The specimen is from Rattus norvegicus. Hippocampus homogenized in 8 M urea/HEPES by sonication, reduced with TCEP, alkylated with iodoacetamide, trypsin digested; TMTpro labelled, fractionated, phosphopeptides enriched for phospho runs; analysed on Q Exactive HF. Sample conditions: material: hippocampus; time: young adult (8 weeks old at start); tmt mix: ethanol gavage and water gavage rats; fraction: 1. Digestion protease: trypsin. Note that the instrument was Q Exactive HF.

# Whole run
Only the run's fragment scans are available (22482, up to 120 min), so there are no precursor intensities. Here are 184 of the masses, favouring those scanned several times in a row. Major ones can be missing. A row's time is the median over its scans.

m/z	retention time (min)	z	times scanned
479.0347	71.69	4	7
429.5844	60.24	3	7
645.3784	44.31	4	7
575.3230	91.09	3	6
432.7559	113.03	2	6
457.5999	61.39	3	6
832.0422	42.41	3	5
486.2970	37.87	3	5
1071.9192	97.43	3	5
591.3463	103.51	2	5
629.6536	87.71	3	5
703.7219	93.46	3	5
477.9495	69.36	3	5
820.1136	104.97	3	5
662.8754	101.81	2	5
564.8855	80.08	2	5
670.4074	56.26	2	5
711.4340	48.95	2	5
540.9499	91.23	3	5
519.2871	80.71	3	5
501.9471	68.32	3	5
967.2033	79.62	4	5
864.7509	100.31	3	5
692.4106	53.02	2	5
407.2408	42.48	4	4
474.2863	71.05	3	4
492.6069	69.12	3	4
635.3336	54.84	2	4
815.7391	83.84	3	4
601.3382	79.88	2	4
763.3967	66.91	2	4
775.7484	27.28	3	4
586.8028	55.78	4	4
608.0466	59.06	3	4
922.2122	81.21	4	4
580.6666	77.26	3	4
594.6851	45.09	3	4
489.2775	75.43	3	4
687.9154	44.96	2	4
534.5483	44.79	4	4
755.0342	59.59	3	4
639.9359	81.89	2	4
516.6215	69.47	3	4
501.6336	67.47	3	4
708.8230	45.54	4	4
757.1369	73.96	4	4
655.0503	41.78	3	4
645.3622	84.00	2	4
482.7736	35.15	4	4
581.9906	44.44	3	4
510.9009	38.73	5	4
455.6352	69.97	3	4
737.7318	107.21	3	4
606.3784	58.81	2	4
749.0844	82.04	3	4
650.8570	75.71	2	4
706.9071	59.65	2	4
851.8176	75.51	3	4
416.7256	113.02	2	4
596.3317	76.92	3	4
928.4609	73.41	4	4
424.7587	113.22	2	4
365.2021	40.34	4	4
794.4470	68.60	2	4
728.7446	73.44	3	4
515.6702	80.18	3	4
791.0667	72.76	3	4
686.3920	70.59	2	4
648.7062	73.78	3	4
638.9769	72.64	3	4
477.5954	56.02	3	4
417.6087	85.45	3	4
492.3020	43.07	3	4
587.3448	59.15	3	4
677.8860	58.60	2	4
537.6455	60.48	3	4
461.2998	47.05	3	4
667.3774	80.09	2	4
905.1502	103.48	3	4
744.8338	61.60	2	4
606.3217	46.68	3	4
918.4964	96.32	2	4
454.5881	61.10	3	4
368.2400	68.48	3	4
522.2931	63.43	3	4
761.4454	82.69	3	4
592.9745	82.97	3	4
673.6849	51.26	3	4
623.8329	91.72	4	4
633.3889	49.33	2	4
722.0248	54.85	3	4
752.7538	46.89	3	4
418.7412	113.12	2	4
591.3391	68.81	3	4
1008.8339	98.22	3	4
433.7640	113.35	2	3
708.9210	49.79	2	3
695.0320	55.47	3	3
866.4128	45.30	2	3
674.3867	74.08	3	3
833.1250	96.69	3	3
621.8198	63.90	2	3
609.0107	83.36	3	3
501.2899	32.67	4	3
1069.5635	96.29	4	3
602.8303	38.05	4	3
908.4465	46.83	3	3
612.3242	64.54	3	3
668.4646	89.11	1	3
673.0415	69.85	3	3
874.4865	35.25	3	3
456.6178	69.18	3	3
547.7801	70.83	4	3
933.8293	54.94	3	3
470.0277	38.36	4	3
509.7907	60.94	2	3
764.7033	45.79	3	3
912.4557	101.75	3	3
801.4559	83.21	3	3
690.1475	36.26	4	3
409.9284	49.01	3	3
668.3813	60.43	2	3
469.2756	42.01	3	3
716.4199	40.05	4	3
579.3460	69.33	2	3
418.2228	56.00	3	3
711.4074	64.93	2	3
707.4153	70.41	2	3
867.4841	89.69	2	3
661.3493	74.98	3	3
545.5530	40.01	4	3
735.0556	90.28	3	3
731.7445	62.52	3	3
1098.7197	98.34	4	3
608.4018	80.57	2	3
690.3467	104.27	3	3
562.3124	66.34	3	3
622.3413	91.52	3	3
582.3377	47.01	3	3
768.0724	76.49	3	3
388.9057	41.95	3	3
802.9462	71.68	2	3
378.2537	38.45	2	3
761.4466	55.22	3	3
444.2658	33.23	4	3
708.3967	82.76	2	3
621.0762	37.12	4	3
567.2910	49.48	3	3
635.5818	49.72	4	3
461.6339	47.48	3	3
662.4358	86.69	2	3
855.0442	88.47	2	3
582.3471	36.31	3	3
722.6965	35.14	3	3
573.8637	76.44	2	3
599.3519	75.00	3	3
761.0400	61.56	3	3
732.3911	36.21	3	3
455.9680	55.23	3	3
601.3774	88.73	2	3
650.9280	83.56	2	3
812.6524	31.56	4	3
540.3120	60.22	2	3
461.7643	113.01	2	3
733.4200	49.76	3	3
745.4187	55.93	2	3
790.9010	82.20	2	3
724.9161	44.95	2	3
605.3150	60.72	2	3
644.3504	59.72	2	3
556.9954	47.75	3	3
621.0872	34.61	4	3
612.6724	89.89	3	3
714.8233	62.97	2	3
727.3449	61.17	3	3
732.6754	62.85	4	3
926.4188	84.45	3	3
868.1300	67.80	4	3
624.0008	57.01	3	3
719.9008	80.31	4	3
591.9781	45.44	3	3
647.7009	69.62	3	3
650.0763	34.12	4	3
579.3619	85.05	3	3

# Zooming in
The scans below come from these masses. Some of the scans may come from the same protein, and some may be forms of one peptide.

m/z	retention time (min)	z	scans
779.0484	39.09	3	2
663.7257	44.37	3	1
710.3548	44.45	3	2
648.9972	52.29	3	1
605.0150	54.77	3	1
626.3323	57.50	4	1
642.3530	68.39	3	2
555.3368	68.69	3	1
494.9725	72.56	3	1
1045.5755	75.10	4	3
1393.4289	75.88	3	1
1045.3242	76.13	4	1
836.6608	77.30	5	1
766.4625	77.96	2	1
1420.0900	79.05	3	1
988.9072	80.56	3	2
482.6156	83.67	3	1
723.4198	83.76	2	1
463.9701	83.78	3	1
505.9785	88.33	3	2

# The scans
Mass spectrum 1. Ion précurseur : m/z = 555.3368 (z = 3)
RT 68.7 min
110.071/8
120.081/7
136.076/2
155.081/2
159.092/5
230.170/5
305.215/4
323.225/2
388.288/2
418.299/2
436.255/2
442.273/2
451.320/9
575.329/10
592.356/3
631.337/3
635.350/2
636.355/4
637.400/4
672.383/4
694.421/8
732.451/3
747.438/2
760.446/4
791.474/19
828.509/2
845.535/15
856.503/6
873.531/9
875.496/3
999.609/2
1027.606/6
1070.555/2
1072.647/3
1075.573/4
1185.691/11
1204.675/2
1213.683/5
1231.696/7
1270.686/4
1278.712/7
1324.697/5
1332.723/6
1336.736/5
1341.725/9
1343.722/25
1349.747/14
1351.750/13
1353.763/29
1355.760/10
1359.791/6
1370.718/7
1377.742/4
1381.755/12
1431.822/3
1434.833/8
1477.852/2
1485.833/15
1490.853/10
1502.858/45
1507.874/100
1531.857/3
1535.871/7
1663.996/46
Annotated peaks: 159.092 is imm W, 305.215 is intact tag, 436.255 is b1, 451.320 is y1, 575.329 is b2-NH3, 592.356 is b2, 637.400 is y2, 672.383 is b3-NH3, 694.421 is y3, 732.451 is a4, 760.446 is b4, 791.474 is y4, 845.535 is a5, 856.503 is b5-NH3, 873.531 is b5, 999.609 is a7, 1027.606 is b7, 1072.647 is y7, 1185.691 is a8, 1213.683 is b8, 1663.996 is prec
Ranking:
1. (tmtpro)-MRPALPGWK(tmtpro) [confident]
Protein: Phosphoenolpyruvate carboxykinase [GTP], mitochondrial (Pck2, F1LQJ7)

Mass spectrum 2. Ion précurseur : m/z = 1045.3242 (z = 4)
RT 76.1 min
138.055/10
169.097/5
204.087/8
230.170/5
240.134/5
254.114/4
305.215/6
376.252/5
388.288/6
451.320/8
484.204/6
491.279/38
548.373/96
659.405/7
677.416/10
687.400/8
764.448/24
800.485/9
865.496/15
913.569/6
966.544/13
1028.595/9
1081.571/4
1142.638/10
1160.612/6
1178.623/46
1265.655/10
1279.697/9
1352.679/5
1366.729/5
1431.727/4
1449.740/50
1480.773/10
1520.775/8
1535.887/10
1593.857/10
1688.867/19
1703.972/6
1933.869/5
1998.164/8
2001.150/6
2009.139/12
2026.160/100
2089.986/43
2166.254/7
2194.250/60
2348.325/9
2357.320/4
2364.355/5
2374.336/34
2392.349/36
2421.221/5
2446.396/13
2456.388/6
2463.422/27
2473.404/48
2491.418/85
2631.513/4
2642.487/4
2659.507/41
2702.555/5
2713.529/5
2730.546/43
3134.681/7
Annotated peaks: 169.097 is PA internal, 240.134 is PAA internal, 305.215 is intact tag, 376.252 is b1, 451.320 is y1, 484.204 is PSSPD internal, 491.279 is b2, 548.373 is y2, 659.405 is y3-H2O, 677.416 is y3, 687.400 is b4, 764.448 is y4, 800.485 is b5, 865.496 is y5, 913.569 is b6, 966.544 is y6, 1081.571 is y7, 1160.612 is y8-H2O, 1178.623 is y8, 1265.655 is y9, 1352.679 is y10, 1431.727 is y11-H2O, 1449.740 is y11, 1520.775 is y12, 1688.867 is y14, 2374.336 is b17-NH3, 2473.404 is b18-NH3, 3134.681 is y25-NH3
Ranking:
1. (tmtpro)-ADPVLLNNHSNLK(tmtpro)PAPTVPAAPSSPDTTSEPK(tmtpro) [confident]
Protein: Cell cycle exit and neuronal differentiation protein 1 (Cend1, Q5FVI4)

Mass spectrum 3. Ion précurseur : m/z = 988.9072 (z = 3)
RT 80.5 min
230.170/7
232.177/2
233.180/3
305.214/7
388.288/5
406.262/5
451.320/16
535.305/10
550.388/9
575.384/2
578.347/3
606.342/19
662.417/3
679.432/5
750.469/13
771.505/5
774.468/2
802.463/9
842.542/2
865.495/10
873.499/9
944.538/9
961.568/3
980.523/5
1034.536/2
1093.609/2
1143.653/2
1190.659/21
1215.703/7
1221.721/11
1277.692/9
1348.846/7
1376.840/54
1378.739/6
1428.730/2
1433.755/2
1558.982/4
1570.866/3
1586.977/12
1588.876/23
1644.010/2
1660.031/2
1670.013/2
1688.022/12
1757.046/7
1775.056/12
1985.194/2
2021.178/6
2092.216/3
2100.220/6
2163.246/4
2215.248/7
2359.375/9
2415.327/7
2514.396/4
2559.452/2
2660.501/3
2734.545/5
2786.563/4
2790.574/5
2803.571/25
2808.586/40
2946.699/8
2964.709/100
Annotated peaks: 305.214 is intact tag, 406.262 is b1, 451.320 is y1, 535.305 is b2, 550.388 is y2, 575.384 is AAK(tmtpro) internal, 578.347 is a3, 606.342 is b3, 679.432 is y3, 750.469 is y4, 771.505 is PVAAK(tmtpro) internal, 774.468 is a5, 802.463 is b5, 865.495 is y5, 873.499 is b6, 944.538 is b7, 980.523 is y6, 1093.609 is y7, 1143.653 is b17 2+, 1190.659 is y8, 1215.703 is y18 2+, 1277.692 is y9, 1348.846 is a8, 1376.840 is b8, 1378.739 is y10, 1558.982 is a10, 1570.866 is y12-H2O, 1586.977 is b10, 1588.876 is y12, 1660.031 is a11, 1670.013 is b11-H2O, 1688.022 is b11, 1757.046 is b12-H2O, 1775.056 is b12, 1985.194 is b14, 2021.178 is y13, 2092.216 is y14, 2100.220 is b15, 2163.246 is y15, 2215.248 is b16, 2359.375 is y17, 2415.327 is b18, 2514.396 is b19, 2559.452 is y19, 2964.709 is prec
Ranking:
1. (tmtpro)-TEAPVAAK(tmtpro)PLTSPLDDAEVK(tmtpro) [confident]
Protein: Vesicle-associated membrane protein-associated protein B (Vapb, Q9Z269)

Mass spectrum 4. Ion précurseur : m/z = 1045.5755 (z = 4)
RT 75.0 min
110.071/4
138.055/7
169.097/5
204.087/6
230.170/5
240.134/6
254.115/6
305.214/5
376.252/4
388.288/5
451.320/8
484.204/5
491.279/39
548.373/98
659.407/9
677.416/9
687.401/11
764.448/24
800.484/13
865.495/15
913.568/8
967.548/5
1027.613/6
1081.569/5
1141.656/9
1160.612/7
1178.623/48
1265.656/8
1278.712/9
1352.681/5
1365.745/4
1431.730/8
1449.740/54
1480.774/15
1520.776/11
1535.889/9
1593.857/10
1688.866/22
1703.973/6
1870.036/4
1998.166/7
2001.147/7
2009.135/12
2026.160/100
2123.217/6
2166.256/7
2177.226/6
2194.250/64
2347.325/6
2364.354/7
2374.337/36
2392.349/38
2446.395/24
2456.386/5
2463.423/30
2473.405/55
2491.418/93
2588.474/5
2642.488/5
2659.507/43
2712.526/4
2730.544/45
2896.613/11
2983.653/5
Compared with scan 2, the neutral mass is about 1.01 Da heavier. Shared peaks include that scan's y5, y7, y8, y9, y10, y11, y12 and y14.
Annotated peaks: 110.071 is imm H, 169.097 is PA internal, 240.134 is PAA internal, 305.214 is intact tag, 376.252 is b1, 451.320 is y1, 484.204 is PSSPD internal, 491.279 is b2, 548.373 is y2, 659.407 is y3-H2O, 677.416 is y3, 687.401 is b4, 764.448 is y4, 800.484 is b5, 865.495 is y5, 913.568 is b6, 1027.613 is b7, 1081.569 is y7, 1141.656 is b8, 1160.612 is y8-H2O, 1178.623 is y8, 1265.656 is y9, 1278.712 is b9, 1352.681 is y10, 1365.745 is b10, 1431.730 is y11-H2O, 1449.740 is y11, 1480.774 is b11, 1520.776 is y12, 1593.857 is b12, 1688.866 is y14, 1998.166 is a13, 2009.135 is b13-NH3, 2026.160 is b13, 2123.217 is b14, 2166.256 is a15, 2177.226 is b15-NH3, 2194.250 is b15, 2364.354 is a17, 2374.337 is b17-H2O, 2392.349 is b17, 2463.423 is a18, 2473.405 is b18-H2O, 2491.418 is b18, 2588.474 is b19, 2642.488 is b20-NH3, 2659.507 is b20, 2712.526 is b21-H2O, 2730.544 is b21, 2896.613 is b23-H2O, 2983.653 is b24-H2O
Ranking:
1. (tmtpro)-ADPVLLNNHSN(deam)LK(tmtpro)PAPTVPAAPSSPDTTSEPK(tmtpro) [confident]
Protein: Cell cycle exit and neuronal differentiation protein 1 (Cend1, Q5FVI4)

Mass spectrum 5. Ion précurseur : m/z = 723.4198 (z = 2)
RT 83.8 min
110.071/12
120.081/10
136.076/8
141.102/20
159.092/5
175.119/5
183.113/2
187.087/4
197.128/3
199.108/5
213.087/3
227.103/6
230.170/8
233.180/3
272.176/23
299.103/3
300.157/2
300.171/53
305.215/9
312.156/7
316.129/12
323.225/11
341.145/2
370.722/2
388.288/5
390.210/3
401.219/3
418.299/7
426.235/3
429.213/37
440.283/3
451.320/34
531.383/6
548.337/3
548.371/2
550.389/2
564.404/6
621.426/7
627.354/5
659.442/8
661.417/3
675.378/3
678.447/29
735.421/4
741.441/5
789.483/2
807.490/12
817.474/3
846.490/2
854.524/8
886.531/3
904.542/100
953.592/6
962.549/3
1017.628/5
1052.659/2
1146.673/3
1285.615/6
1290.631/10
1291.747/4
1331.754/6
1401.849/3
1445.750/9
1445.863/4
Annotated peaks: 159.092 is imm W, 199.108 is PE-CO internal, 227.103 is PE internal, 272.176 is a2, 300.171 is b2, 305.215 is intact tag, 316.129 is WE internal, 341.145 is PEGG internal, 401.219 is a3, 429.213 is b3, 451.320 is y1, 564.404 is y2, 621.426 is y3, 661.417 is y4-NH3, 678.447 is y4, 789.483 is y5-H2O, 807.490 is y5, 886.531 is y6-H2O, 904.542 is y6, 1017.628 is y7, 1146.673 is y8
Ranking:
1. IWEIPEGGLK(tmtpro) [confident]
Protein: Coronin (Coro2b, F1LMV9)

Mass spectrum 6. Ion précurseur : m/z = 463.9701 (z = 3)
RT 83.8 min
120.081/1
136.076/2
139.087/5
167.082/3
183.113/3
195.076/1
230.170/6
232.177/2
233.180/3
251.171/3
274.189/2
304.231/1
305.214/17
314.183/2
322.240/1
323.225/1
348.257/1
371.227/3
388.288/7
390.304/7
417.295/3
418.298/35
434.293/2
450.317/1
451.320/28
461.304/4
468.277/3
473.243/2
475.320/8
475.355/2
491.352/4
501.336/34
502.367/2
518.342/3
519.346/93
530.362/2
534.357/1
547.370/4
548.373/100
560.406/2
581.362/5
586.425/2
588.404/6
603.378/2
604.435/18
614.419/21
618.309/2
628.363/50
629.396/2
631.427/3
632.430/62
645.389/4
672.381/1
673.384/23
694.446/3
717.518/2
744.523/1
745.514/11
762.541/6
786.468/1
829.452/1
Annotated peaks: no ion series assigned
Ranking: no confident match

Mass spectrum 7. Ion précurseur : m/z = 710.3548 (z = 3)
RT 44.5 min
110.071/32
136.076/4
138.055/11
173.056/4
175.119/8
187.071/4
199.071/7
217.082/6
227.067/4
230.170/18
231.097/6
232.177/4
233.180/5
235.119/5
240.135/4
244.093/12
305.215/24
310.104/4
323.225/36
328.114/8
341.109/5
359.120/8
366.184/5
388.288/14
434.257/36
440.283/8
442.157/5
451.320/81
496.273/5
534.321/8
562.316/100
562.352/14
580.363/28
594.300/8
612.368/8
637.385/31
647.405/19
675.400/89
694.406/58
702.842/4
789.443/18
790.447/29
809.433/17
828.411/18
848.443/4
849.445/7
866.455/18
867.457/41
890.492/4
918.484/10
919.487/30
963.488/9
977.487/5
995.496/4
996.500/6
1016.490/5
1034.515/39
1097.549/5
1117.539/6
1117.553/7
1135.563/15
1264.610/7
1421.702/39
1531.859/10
Annotated peaks: 173.056 is GD internal, 187.071 is EG internal, 199.071 is DT-H2O internal, 217.082 is DT internal, 231.097 is TE internal, 244.093 is NE internal, 305.215 is intact tag, 341.109 is NED-H2O internal, 359.120 is NED internal, 434.257 is b1, 451.320 is y1, 534.321 is a2, 562.316 is b2, 562.352 is y2-H2O, 580.363 is y2, 637.385 is y3, 647.405 is a3, 675.400 is b3, 694.406 is y4, 789.443 is b4, 809.433 is y5, 848.443 is y6-H2O, 866.455 is y6, 890.492 is a5, 918.484 is b5, 977.487 is y7-H2O, 995.496 is y7, 1016.490 is b6-NH3, 1117.539 is b7-NH3
Ranking:
1. (tmtpro)-EQINEDTEGDGGEK(tmtpro) [confident]
Protein: High mobility group nucleosome-binding domain-containing protein 5 (Hmgn5, B4F777)

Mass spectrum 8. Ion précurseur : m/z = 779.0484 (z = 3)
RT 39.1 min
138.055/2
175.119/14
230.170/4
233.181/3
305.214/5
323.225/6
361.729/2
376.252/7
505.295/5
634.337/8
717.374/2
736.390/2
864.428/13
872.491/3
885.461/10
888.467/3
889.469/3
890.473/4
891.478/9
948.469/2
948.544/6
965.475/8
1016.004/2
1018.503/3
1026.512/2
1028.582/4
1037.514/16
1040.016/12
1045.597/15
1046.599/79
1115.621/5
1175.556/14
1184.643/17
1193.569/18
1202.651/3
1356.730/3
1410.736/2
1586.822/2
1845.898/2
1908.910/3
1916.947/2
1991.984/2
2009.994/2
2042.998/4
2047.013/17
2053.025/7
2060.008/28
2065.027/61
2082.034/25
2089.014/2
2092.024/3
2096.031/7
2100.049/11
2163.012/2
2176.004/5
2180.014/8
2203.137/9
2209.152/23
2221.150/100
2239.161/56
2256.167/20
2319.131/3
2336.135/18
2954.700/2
Annotated peaks: 175.119 is y1, 305.214 is intact tag, 361.729 is y3 2+, 376.252 is b1, 505.295 is b2, 634.337 is b3, 717.374 is b4-H2O, 864.428 is b5, 948.544 is y5, 965.475 is b6, 1018.503 is b7-H2O, 1045.597 is y6
Ranking:
1. (tmtpro)-AEETETASS(ph)PPEK(tmtpro)DR [likely]
2. (tmtpro)-AEETETAS(ph)SPPEK(tmtpro)DR [unlikely]
The site of the modification is ambiguous.
Protein: Protein phosphatase 4, regulatory subunit 2 (Ppp4r2, D4A8H5)

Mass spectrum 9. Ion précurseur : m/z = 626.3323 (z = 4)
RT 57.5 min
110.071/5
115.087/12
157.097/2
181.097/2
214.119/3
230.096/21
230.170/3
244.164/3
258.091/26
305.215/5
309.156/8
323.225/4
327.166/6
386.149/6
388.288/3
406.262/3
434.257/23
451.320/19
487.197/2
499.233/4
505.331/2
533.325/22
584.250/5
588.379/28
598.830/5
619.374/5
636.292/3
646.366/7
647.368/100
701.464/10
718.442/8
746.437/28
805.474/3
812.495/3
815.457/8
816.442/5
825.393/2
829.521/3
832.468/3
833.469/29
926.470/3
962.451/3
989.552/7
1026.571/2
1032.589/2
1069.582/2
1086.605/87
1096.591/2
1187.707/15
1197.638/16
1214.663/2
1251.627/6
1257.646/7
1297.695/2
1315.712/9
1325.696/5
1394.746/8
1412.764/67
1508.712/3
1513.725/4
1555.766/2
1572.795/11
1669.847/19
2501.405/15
Annotated peaks: 110.071 is imm H, 214.119 is VN internal, 230.096 is PC(cam)-CO internal, 258.091 is PC(cam) internal, 305.215 is intact tag, 309.156 is PTQ-H2O internal, 327.166 is PTQ internal, 386.149 is QPC(cam) internal, 406.262 is a1, 434.257 is b1, 451.320 is y1, 487.197 is C(cam)PTQ internal, 499.233 is PC(cam)QL internal, 505.331 is a2, 533.325 is b2, 584.250 is PC(cam)PTQ internal, 588.379 is y2, 619.374 is a3, 636.292 is PC(cam)QLH internal, 647.368 is b3, 701.464 is y3, 718.442 is a4, 746.437 is b4, 805.474 is a5, 812.495 is y4-NH3, 815.457 is b5-H2O, 816.442 is b5-NH3, 829.521 is y4, 833.469 is b5, 989.552 is y5, 1069.582 is y6-NH3, 1086.605 is y6, 1197.638 is y7-NH3, 1214.663 is y7, 1297.695 is y8-H2O, 1315.712 is y8, 1394.746 is y9-H2O, 1412.764 is y9, 1555.766 is y10-NH3, 1572.795 is y10, 1669.847 is y11
Ranking:
1. (tmtpro)-EVNVSPC(cam)PTQPC(cam)QLHK(tmtpro) [confident]
Protein: NPC intracellular cholesterol transporter 2 (Npc2, F7FJQ3)

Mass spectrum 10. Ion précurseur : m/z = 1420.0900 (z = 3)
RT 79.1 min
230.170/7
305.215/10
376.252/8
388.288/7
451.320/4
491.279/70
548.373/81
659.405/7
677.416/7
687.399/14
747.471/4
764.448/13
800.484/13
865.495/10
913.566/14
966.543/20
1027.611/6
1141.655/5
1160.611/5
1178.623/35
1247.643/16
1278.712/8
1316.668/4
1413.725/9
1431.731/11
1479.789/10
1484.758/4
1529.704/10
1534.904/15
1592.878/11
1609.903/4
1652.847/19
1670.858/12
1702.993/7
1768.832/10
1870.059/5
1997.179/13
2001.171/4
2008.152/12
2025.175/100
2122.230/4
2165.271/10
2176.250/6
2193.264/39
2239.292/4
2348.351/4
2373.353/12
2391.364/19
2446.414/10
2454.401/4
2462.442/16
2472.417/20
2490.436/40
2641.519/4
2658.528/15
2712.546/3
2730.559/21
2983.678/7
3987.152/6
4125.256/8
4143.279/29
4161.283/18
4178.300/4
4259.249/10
Relative to scan 2, this peptide measures about 79.98 Da heavier. Shared peaks include that scan's b6, y1, y2, y3, y4, y5, y6 and y8. Shifted by that mass: scan 2's y11 to 1529.704, y14 to 1768.832.
Annotated peaks: 305.215 is intact tag, 376.252 is b1, 451.320 is y1, 491.279 is b2, 548.373 is y2, 659.405 is y3-H2O, 677.416 is y3, 687.399 is b4, 747.471 is SNLK(tmtpro) internal, 764.448 is y4, 800.484 is b5, 865.495 is y5, 913.566 is b6, 966.543 is y6, 1027.611 is b7, 1141.655 is b8, 1160.611 is y8-H2O, 1178.623 is y8, 1247.643 is y9-H3PO4, 1278.712 is b9, 1431.731 is y11-H3PO4, 1479.789 is b11, 1529.704 is y11, 1592.878 is b12, 1670.858 is y14-H3PO4, 1768.832 is y14, 1997.179 is a13, 2008.152 is b13-NH3, 2025.175 is b13, 2122.230 is b14, 2165.271 is a15, 2176.250 is b15-NH3, 2193.264 is b15, 2373.353 is b17-H2O, 2391.364 is b17, 2462.442 is a18, 2472.417 is b18-H2O, 2490.436 is b18, 2641.519 is b20-NH3, 2658.528 is b20, 2712.546 is b21-NH3
Ranking:
1. (tmtpro)-ADPVLLNNHSNLK(tmtpro)PAPTVPAAPSS(ph)PDTTSEPK(tmtpro) [probable]
Protein: Cell cycle exit and neuronal differentiation protein 1 (Cend1, Q5FVI4)

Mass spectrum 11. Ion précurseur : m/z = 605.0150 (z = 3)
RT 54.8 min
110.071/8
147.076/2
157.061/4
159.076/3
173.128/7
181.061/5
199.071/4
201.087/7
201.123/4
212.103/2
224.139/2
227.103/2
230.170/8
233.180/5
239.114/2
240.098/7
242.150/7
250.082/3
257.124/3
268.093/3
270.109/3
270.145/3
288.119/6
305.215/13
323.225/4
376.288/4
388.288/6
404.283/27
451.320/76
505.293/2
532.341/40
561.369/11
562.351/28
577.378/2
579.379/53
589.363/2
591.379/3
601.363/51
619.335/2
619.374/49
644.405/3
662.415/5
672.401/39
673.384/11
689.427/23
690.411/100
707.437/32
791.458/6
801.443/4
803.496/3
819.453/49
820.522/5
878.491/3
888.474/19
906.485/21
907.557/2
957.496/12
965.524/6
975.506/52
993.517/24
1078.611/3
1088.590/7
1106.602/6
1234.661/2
Annotated peaks: 159.076 is SA internal, 173.128 is SL-CO internal, 201.087 is AE internal, 201.123 is SL internal, 242.150 is LQ internal, 257.124 is QQ internal, 270.109 is SAE-H2O internal, 288.119 is SAE internal, 305.215 is intact tag, 376.288 is a1, 404.283 is b1, 451.320 is y1, 532.341 is b2, 561.369 is y2-H2O, 562.351 is y2-NH3, 579.379 is y2, 591.379 is a3, 601.363 is b3-H2O, 619.374 is b3, 662.415 is a4, 672.401 is b4-H2O, 673.384 is b4-NH3, 689.427 is y3-H2O, 690.411 is b4, 707.437 is y3, 791.458 is a5, 801.443 is b5-H2O, 803.496 is y4-NH3, 819.453 is b5, 820.522 is y4, 878.491 is a6, 888.474 is b6-H2O, 906.485 is b6, 907.557 is y5, 965.524 is a7, 975.506 is b7-H2O, 993.517 is b7, 1078.611 is a8, 1088.590 is b8-H2O, 1106.602 is b8, 1234.661 is b9
Ranking:
1. (tmtpro)-VQSAESSLQQK(tmtpro) [confident]
Protein: RUN and FYVE domain-containing protein 1 (Rufy1, F1LR42)

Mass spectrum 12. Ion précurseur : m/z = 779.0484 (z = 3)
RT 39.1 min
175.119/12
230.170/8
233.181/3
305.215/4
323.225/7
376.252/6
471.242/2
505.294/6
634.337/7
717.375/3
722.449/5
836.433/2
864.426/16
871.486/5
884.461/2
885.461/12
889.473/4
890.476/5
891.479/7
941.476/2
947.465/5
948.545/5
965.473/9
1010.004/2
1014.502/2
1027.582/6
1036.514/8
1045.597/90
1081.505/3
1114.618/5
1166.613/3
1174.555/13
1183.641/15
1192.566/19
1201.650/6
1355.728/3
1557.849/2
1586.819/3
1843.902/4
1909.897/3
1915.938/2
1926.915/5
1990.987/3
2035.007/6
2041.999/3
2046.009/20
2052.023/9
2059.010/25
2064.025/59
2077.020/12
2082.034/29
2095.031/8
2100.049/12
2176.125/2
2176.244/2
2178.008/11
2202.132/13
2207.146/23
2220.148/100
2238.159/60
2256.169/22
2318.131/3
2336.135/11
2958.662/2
Annotated peaks: 175.119 is y1, 305.215 is intact tag, 376.252 is b1, 505.294 is b2, 634.337 is b3, 717.375 is b4-H2O, 722.449 is y3, 836.433 is a5, 864.426 is b5, 871.486 is PPEK(tmtpro)D internal, 947.465 is b6-H2O, 948.545 is y5, 965.473 is b6, 1014.502 is b13-H2O 2+, 1027.582 is y6-H2O, 1036.514 is b7, 1045.597 is y6, 1114.618 is y7-H3PO4, 1192.566 is b9-H3PO4, 1201.650 is y8-H3PO4, 2046.009 is b13
Ranking:
1. (tmtpro)-AEETETASS(ph)PPEK(tmtpro)DR [probable]
Protein: Protein phosphatase 4, regulatory subunit 2 (Ppp4r2, D4A8H5)

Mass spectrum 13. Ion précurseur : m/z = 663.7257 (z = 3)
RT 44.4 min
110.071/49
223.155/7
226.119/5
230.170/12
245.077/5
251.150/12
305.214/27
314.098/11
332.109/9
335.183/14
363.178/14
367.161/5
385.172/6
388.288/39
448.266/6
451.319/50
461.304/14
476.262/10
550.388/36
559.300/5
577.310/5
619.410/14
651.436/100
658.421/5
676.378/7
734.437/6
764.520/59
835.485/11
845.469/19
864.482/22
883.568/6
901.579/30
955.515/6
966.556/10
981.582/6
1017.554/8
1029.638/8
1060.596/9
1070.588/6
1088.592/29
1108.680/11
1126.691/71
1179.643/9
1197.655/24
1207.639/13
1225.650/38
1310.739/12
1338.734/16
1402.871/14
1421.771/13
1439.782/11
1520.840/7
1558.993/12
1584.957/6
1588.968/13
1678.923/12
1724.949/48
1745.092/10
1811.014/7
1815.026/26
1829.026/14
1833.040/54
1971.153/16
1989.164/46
Annotated peaks: 110.071 is imm H, 223.155 is HL-CO internal, 226.119 is PGA internal, 245.077 is b2, 251.150 is HL internal, 305.214 is intact tag, 314.098 is b3-H2O, 332.109 is b3, 363.178 is PGAH internal, 451.319 is y1, 476.262 is PGAHL internal, 550.388 is y2, 577.310 is PGAHLT internal, 619.410 is SVK(tmtpro) internal, 651.436 is y3, 658.421 is K(tmtpro)PGA internal, 734.437 is DSVK(tmtpro) internal, 764.520 is y4, 845.469 is b5-H2O, 883.568 is y5-H2O, 901.579 is y5, 1017.554 is b7, 1029.638 is y7, 1060.596 is a8, 1070.588 is b8-H2O, 1088.592 is b8, 1108.680 is y8-H2O, 1126.691 is y8, 1197.655 is a9, 1207.639 is b9-H2O, 1225.650 is b9, 1310.739 is a10, 1338.734 is b10, 1421.771 is b11-H2O, 1439.782 is b11, 1520.840 is b12-H2O, 1558.993 is y9, 1745.092 is y11, 1989.164 is prec
Ranking:
1. EDSVK(tmtpro)PGAHLTVK(tmtpro) [confident]
Protein: Heterogeneous nuclear ribonucleoprotein A3 (Hnrnpa3, Q6URK4)

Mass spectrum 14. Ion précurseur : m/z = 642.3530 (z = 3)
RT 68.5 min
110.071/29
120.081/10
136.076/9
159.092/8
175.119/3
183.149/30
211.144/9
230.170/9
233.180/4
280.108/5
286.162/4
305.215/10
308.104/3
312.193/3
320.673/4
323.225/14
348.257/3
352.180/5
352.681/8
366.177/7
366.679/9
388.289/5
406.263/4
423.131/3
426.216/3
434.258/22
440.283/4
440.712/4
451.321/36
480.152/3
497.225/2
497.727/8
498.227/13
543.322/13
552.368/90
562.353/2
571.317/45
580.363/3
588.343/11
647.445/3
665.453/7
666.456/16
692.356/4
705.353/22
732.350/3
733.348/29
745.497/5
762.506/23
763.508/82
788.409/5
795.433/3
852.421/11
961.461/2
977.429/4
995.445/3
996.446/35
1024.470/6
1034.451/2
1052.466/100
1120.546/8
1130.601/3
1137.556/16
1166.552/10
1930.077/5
Annotated peaks: 110.071 is imm H, 120.081 is imm F, 286.162 is b2 2+, 305.215 is intact tag, 312.193 is PIT internal, 366.177 is b3 2+, 406.263 is a1, 423.131 is C(cam)FD internal, 434.258 is b1, 451.321 is y1, 480.152 is C(cam)FDG internal, 497.225 is b5 2+, 543.322 is a2, 552.368 is y2, 571.317 is b2, 647.445 is y3-H2O, 665.453 is y3, 762.506 is y4
Ranking:
1. (tmtpro)-EHC(cam)FDGIPITK(tmtpro) [confident]
Protein: Coronin (Coro2b, F1LMV9)

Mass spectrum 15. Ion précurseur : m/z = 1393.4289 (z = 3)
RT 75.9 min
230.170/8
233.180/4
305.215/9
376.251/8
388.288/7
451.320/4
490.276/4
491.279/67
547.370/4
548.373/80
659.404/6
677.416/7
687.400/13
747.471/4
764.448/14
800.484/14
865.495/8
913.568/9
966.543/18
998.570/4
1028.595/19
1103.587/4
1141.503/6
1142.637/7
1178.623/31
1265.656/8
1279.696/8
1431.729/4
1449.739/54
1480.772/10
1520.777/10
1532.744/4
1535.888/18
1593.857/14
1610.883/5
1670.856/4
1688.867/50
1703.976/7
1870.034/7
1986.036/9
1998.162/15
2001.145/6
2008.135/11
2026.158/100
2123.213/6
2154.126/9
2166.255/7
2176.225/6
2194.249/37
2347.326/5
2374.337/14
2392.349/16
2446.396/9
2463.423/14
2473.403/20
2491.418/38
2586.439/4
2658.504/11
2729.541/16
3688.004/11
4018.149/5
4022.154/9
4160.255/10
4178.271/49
Same neutral mass as scan 2, in a different charge state and at about the same time. The peaks in common include scan 2's y4, y5, y6, y8, y9, y11, y12 and y14.
Annotated peaks: 305.215 is intact tag, 376.251 is b1, 451.320 is y1, 491.279 is b2, 548.373 is y2, 659.404 is y3-H2O, 677.416 is y3, 687.400 is b4, 747.471 is SNLK(tmtpro) internal, 764.448 is y4, 800.484 is b5, 865.495 is y5, 913.568 is b6, 966.543 is y6, 1178.623 is y8, 1265.656 is y9, 1431.729 is y11-H2O, 1449.739 is y11, 1520.777 is y12, 1670.856 is y14-H2O, 1688.867 is y14, 1986.036 is y17, 2008.135 is b13-NH3, 2154.126 is y19, 2176.225 is b15-NH3, 2374.337 is b17-NH3, 2473.403 is b18-NH3, 2586.439 is y20, 2658.504 is b20, 2729.541 is b21, 3688.004 is y30, 4178.271 is prec
Ranking:
1. (tmtpro)-ADPVLLNNHSNLK(tmtpro)PAPTVPAAPSSPDTTSEPK(tmtpro) [confident]
Protein: Cell cycle exit and neuronal differentiation protein 1 (Cend1, Q5FVI4)

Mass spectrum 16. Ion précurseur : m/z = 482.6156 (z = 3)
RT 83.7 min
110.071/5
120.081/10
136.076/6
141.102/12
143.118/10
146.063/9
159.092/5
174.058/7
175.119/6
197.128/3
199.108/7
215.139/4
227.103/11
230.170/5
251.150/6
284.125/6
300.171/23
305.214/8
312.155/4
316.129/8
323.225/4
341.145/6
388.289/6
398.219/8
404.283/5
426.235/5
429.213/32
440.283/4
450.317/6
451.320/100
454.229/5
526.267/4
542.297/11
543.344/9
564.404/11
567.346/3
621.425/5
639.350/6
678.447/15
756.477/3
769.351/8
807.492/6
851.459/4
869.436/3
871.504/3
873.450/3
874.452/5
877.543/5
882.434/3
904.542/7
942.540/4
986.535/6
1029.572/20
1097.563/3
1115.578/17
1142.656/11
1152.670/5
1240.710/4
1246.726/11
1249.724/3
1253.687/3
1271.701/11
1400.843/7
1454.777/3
Same neutral mass as scan 5, in a different charge state and at about the same time. The peaks in common include scan 5's b2, b3, y1, y2, y3, y4, y5 and y6.
Annotated peaks: 159.092 is imm W, 284.125 is PEG internal, 300.171 is b2, 305.214 is intact tag, 341.145 is PEGG internal, 429.213 is b3, 451.320 is y1, 454.229 is PEGGL internal, 526.267 is WEIP internal, 542.297 is b4, 564.404 is y2, 621.425 is y3, 639.350 is b5, 678.447 is y4, 807.492 is y5, 882.434 is b8, 904.542 is y6
Ranking:
1. IWEIPEGGLK(tmtpro) [confident]
Protein: Coronin (Coro2b, F1LMV9)

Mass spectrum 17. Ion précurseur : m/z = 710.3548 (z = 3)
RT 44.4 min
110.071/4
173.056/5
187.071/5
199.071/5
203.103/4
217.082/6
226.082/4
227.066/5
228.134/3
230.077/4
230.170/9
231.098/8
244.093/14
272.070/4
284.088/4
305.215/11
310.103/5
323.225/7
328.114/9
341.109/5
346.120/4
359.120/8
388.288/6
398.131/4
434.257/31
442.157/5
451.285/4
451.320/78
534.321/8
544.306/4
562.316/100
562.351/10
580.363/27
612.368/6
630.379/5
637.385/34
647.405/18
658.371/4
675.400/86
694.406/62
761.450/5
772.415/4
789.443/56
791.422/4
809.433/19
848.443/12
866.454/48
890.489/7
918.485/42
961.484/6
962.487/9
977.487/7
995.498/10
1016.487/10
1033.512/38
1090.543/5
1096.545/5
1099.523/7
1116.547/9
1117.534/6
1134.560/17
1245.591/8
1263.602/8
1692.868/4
Same precursor as scan 7 and at about the same time. Shared peaks include that scan's b5, y1, y2, y3, y4, y5, y6 and y7.
Annotated peaks: 173.056 is GD internal, 187.071 is EG internal, 199.071 is DT-H2O internal, 203.103 is TE-CO internal, 217.082 is DT internal, 226.082 is NE-H2O internal, 228.134 is IN internal, 230.077 is GDG internal, 231.098 is TE internal, 244.093 is NE internal, 305.215 is intact tag, 341.109 is NED-H2O internal, 359.120 is NED internal, 434.257 is b1, 451.320 is y1, 534.321 is a2, 544.306 is b2-H2O, 562.316 is b2, 562.351 is y2-H2O, 580.363 is y2, 637.385 is y3, 647.405 is a3, 658.371 is b3-NH3, 675.400 is b3, 694.406 is y4, 761.450 is a4, 772.415 is b4-NH3, 789.443 is b4, 791.422 is y5-H2O, 809.433 is y5, 848.443 is y6-H2O, 866.454 is y6, 890.489 is a5, 918.485 is b5, 977.487 is y7-H2O, 995.498 is y7, 1016.487 is b6-NH3, 1033.512 is b6, 1096.545 is y8, 1116.547 is b7-H2O, 1117.534 is b7-NH3, 1134.560 is b7, 1245.591 is b8-H2O, 1263.602 is b8
Ranking:
1. (tmtpro)-EQINEDTEGDGGEK(tmtpro) [confident]
Protein: High mobility group nucleosome-binding domain-containing protein 5 (Hmgn5, B4F777)

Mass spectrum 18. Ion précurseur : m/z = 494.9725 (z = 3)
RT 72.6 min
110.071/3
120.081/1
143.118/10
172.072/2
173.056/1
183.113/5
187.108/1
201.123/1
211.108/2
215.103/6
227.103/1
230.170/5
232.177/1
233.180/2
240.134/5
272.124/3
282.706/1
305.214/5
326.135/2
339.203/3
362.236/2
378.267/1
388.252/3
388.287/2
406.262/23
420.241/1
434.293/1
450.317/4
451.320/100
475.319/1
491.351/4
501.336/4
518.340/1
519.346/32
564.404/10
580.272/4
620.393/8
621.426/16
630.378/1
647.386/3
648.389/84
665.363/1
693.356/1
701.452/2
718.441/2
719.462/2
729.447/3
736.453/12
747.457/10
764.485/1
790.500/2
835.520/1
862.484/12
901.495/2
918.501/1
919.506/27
Annotated peaks: 173.056 is DG internal, 187.108 is VD-CO internal, 215.103 is VD internal, 272.124 is VDG internal, 282.706 is y2 2+, 305.214 is intact tag, 378.267 is a1, 406.262 is b1, 434.293 is y1-NH3, 451.320 is y1, 491.351 is a2, 501.336 is b2-H2O, 519.346 is b2, 564.404 is y2, 620.393 is a3, 621.426 is y3, 630.378 is b3-H2O, 648.389 is b3, 718.441 is y4-H2O, 719.462 is a4, 729.447 is b4-H2O, 736.453 is y4, 747.457 is b4, 835.520 is y5, 862.484 is b5, 901.495 is b6-H2O, 919.506 is b6
Ranking:
1. (tmtpro)-TIEVDGIK(tmtpro) [confident]
Protein: Ras-related protein Rab-15 (Rab15, P35289)

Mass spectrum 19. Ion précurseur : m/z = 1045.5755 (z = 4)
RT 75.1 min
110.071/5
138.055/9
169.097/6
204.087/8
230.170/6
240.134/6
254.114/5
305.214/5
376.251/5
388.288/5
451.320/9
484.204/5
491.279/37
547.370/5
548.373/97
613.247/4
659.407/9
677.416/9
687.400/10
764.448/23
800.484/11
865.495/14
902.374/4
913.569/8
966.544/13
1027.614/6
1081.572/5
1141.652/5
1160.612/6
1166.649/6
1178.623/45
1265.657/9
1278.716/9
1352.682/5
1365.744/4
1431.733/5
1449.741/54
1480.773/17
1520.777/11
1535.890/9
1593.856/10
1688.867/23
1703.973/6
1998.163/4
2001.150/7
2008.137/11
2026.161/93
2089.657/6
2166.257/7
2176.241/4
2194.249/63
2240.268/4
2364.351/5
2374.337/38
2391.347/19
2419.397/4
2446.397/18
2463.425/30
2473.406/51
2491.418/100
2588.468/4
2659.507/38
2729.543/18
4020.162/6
Same precursor as scan 4 and at about the same time. Shared peaks include scan 4's y5, y7, y8, y9, y10, y11, y12 and y14.
Annotated peaks: 110.071 is imm H, 169.097 is PA internal, 240.134 is PAA internal, 305.214 is intact tag, 376.251 is b1, 451.320 is y1, 484.204 is PSSPD internal, 491.279 is b2, 548.373 is y2, 659.407 is y3-H2O, 677.416 is y3, 687.400 is b4, 764.448 is y4, 800.484 is b5, 865.495 is y5, 913.569 is b6, 966.544 is y6, 1027.614 is b7, 1081.572 is y7, 1141.652 is b8, 1160.612 is y8-H2O, 1178.623 is y8, 1265.657 is y9, 1278.716 is b9, 1352.682 is y10, 1365.744 is b10, 1431.733 is y11-H2O, 1449.741 is y11, 1480.773 is b11, 1520.777 is y12, 1593.856 is b12, 1688.867 is y14, 1998.163 is a13, 2008.137 is b13-H2O, 2026.161 is b13, 2166.257 is a15, 2176.241 is b15-H2O, 2194.249 is b15, 2374.337 is b17-H2O, 2463.425 is a18, 2473.406 is b18-H2O, 2491.418 is b18, 2588.468 is b19, 2659.507 is b20
Ranking:
1. (tmtpro)-ADPVLLNNHSN(deam)LK(tmtpro)PAPTVPAAPSSPDTTSEPK(tmtpro) [confident]
Protein: Cell cycle exit and neuronal differentiation protein 1 (Cend1, Q5FVI4)

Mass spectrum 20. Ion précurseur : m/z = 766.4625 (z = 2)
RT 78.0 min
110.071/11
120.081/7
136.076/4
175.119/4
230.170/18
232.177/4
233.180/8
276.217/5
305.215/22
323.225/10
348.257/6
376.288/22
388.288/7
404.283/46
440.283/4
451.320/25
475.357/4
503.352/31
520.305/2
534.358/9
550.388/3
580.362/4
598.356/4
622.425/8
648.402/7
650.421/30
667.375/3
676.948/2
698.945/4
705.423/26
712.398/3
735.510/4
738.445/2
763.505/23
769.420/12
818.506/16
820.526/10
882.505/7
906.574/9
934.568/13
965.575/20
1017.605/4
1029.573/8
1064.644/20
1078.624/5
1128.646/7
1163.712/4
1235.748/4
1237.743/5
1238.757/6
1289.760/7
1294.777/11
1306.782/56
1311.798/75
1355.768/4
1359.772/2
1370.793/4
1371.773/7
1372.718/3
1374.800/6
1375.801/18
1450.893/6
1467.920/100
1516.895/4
Annotated peaks: 120.081 is imm F, 305.215 is intact tag, 376.288 is a1, 404.283 is b1, 451.320 is y1, 475.357 is a2, 503.352 is b2, 534.358 is y2-CH4SO, 598.356 is y2, 622.425 is a3, 648.402 is y3-CH4SO, 650.421 is b3, 705.423 is y4-CH4SO, 712.398 is y3, 735.510 is a4, 763.505 is b4, 769.420 is y4, 818.506 is y5-CH4SO, 820.526 is b5, 882.505 is y5, 906.574 is a6, 934.568 is b6, 965.575 is y6-CH4SO, 1017.605 is b7-CH4SO, 1029.573 is y6, 1064.644 is y7-CH4SO, 1128.646 is y7
Ranking:
1. (tmtpro)-VVFLGNM(ox)K(tmtpro) [confident]
Protein: Coronin (Coro2b, F1LMV9)

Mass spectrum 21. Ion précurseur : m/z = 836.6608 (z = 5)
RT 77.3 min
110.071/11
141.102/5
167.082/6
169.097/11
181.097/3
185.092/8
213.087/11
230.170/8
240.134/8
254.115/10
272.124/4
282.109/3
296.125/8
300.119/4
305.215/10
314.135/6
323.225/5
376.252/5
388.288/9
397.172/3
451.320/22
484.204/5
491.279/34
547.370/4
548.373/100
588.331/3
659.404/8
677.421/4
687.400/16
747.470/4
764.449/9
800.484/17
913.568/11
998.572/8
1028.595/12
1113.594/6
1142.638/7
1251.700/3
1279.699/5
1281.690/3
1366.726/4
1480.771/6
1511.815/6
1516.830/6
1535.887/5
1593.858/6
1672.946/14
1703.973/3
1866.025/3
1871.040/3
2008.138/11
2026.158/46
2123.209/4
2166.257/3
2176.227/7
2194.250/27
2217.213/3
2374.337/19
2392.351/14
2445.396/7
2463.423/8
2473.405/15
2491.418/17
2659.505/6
Same neutral mass as scan 4, at another charge, but 2 min later. A modification may sit on another residue here, which would move the fragments between the two sites. Recurring here: that scan's b15, b17, b18, b20, y1, y2, y3 and y4.
Annotated peaks: 110.071 is imm H, 141.102 is PA-CO internal, 167.082 is PS-H2O internal, 169.097 is PA internal, 185.092 is PS internal, 213.087 is DP internal, 240.134 is PAA internal, 254.115 is PSS-H2O internal, 272.124 is PSS internal, 282.109 is SPD-H2O internal, 296.125 is PDT-H2O internal, 300.119 is SPD internal, 305.215 is intact tag, 314.135 is PDT internal, 376.252 is b1, 451.320 is y1, 484.204 is PSSPD internal, 491.279 is b2, 548.373 is y2, 588.331 is b3, 659.404 is y3-H2O, 677.421 is y3, 687.400 is b4, 747.470 is SNLK(tmtpro) internal, 764.449 is y4, 800.484 is b5, 913.568 is b6, 1028.595 is b7, 1142.638 is b8, 1251.700 is a9, 1279.699 is b9, 1366.726 is b10, 1480.771 is b11, 1593.858 is b12, 2008.138 is b13-H2O, 2026.158 is b13, 2123.209 is b14, 2166.257 is a15, 2176.227 is b15-H2O, 2194.250 is b15, 2374.337 is b17-H2O, 2392.351 is b17, 2463.423 is a18, 2473.405 is b18-H2O, 2491.418 is b18, 2659.505 is b20
Ranking:
1. (tmtpro)-ADPVLLN(deam)NHSNLK(tmtpro)PAPTVPAAPSSPDTTSEPK(tmtpro) [probable]
Protein: Cell cycle exit and neuronal differentiation protein 1 (Cend1, Q5FVI4)

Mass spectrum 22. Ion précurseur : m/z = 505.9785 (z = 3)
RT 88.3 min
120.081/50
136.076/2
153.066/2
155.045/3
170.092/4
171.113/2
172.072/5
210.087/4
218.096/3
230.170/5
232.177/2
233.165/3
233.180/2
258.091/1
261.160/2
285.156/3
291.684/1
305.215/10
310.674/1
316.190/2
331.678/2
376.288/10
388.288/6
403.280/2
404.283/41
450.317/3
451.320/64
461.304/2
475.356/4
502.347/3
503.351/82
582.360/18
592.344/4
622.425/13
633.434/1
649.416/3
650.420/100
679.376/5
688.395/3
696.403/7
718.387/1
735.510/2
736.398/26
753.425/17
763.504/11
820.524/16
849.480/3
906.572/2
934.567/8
Compared with scan 20, this peptide measures about 16.00 Da lighter. Recurring here: scan 20's b1, b2, b3, b4, b5, b6 and y1. Shifted by that mass: that scan's y2 to 582.360, y3 to 696.403, y4 to 753.425.
Annotated peaks: 120.081 is imm F, 171.113 is LG internal, 172.072 is GN internal, 233.165 is FL-CO internal, 261.160 is FL internal, 285.156 is LGN internal, 291.684 is y2 2+, 305.215 is intact tag, 376.288 is a1, 404.283 is b1, 451.320 is y1, 475.356 is a2, 503.351 is b2, 582.360 is y2, 622.425 is a3, 650.420 is b3, 679.376 is y3-NH3, 696.403 is y3, 735.510 is a4, 736.398 is y4-NH3, 753.425 is y4, 763.504 is b4, 820.524 is b5, 849.480 is y5-NH3, 906.572 is a6, 934.567 is b6
Ranking:
1. (tmtpro)-VVFLGNMK(tmtpro) [confident]
Protein: Coronin (Coro2b, F1LMV9)

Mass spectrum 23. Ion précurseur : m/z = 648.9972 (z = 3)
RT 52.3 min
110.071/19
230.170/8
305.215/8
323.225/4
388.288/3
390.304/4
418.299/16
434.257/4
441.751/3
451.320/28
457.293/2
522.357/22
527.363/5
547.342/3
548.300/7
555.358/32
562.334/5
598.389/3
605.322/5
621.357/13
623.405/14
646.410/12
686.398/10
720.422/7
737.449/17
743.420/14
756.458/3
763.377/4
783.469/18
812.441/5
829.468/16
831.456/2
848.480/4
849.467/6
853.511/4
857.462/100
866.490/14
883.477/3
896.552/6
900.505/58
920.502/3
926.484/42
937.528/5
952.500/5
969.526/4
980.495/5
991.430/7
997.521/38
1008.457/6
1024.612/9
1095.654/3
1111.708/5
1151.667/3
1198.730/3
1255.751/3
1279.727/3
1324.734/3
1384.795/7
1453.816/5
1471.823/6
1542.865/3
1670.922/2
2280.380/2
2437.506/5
Annotated peaks: 110.071 is imm H, 305.215 is intact tag, 390.304 is a1, 418.299 is b1, 451.320 is y1, 522.357 is y2, 527.363 is a2, 555.358 is b2, 623.405 is y3, 686.398 is b3, 720.422 is y4-NH3, 737.449 is y4, 743.420 is b4, 829.468 is a5, 848.480 is y5-H2O, 849.467 is y5-NH3, 857.462 is b5, 866.490 is y5, 920.502 is y6-NH3, 937.528 is y6, 991.430 is b6-NH3, 1008.457 is b6
Ranking:
1. (tmtpro)-IHMGNC(triox)AENTAK(tmtpro) [probable]
Protein: Acetyl-CoA acetyltransferase, mitochondrial (Acat1, P17764)

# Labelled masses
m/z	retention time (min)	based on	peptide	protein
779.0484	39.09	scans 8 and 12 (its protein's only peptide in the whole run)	(tmtpro)-AEETETASS(ph)PPEK(tmtpro)DR	Ppp4r2 (rests on one peptide)
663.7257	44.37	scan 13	EDSVK(tmtpro)PGAHLTVK(tmtpro)	Hnrnpa3
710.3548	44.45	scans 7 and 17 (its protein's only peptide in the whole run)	(tmtpro)-EQINEDTEGDGGEK(tmtpro)	Hmgn5 (rests on one peptide)
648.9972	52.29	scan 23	(tmtpro)-IHMGNC(triox)AENTAK(tmtpro)	Acat1
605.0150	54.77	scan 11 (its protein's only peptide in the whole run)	(tmtpro)-VQSAESSLQQK(tmtpro)	Rufy1 (rests on one peptide)
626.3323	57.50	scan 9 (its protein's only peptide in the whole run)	(tmtpro)-EVNVSPC(cam)PTQPC(cam)QLHK(tmtpro)	Npc2 (rests on one peptide)
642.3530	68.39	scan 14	(tmtpro)-EHC(cam)FDGIPITK(tmtpro)	Coro2b
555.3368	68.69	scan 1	(tmtpro)-MRPALPGWK(tmtpro)	Pck2
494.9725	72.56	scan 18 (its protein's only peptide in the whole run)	(tmtpro)-TIEVDGIK(tmtpro)	Rab15 (rests on one peptide)
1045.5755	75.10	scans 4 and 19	(tmtpro)-ADPVLLNNHSN(deam)LK(tmtpro)PAPTVPAAPSSPDTTSEPK(tmtpro)	Cend1
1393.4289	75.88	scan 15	(tmtpro)-ADPVLLNNHSNLK(tmtpro)PAPTVPAAPSSPDTTSEPK(tmtpro)	Cend1
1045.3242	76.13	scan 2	(tmtpro)-ADPVLLNNHSNLK(tmtpro)PAPTVPAAPSSPDTTSEPK(tmtpro)	Cend1
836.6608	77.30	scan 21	(tmtpro)-ADPVLLN(deam)NHSNLK(tmtpro)PAPTVPAAPSSPDTTSEPK(tmtpro)	Cend1
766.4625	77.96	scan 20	(tmtpro)-VVFLGNM(ox)K(tmtpro)	Coro2b
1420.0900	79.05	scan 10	(tmtpro)-ADPVLLNNHSNLK(tmtpro)PAPTVPAAPSS(ph)PDTTSEPK(tmtpro)	Cend1
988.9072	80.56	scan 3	(tmtpro)-TEAPVAAK(tmtpro)PLTSPLDDAEVK(tmtpro)	Vapb
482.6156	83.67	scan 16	IWEIPEGGLK(tmtpro)	Coro2b
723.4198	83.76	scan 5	IWEIPEGGLK(tmtpro)	Coro2b
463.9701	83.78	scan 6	unknown	-
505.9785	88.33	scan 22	(tmtpro)-VVFLGNMK(tmtpro)	Coro2b

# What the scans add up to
- Scans 5, 14, 16, 20 and 22: 3 peptides of Coronin (Coro2b, F1LMV9). These scans cover residues 28-38, 114-123 and 228-235 of its 480 residues.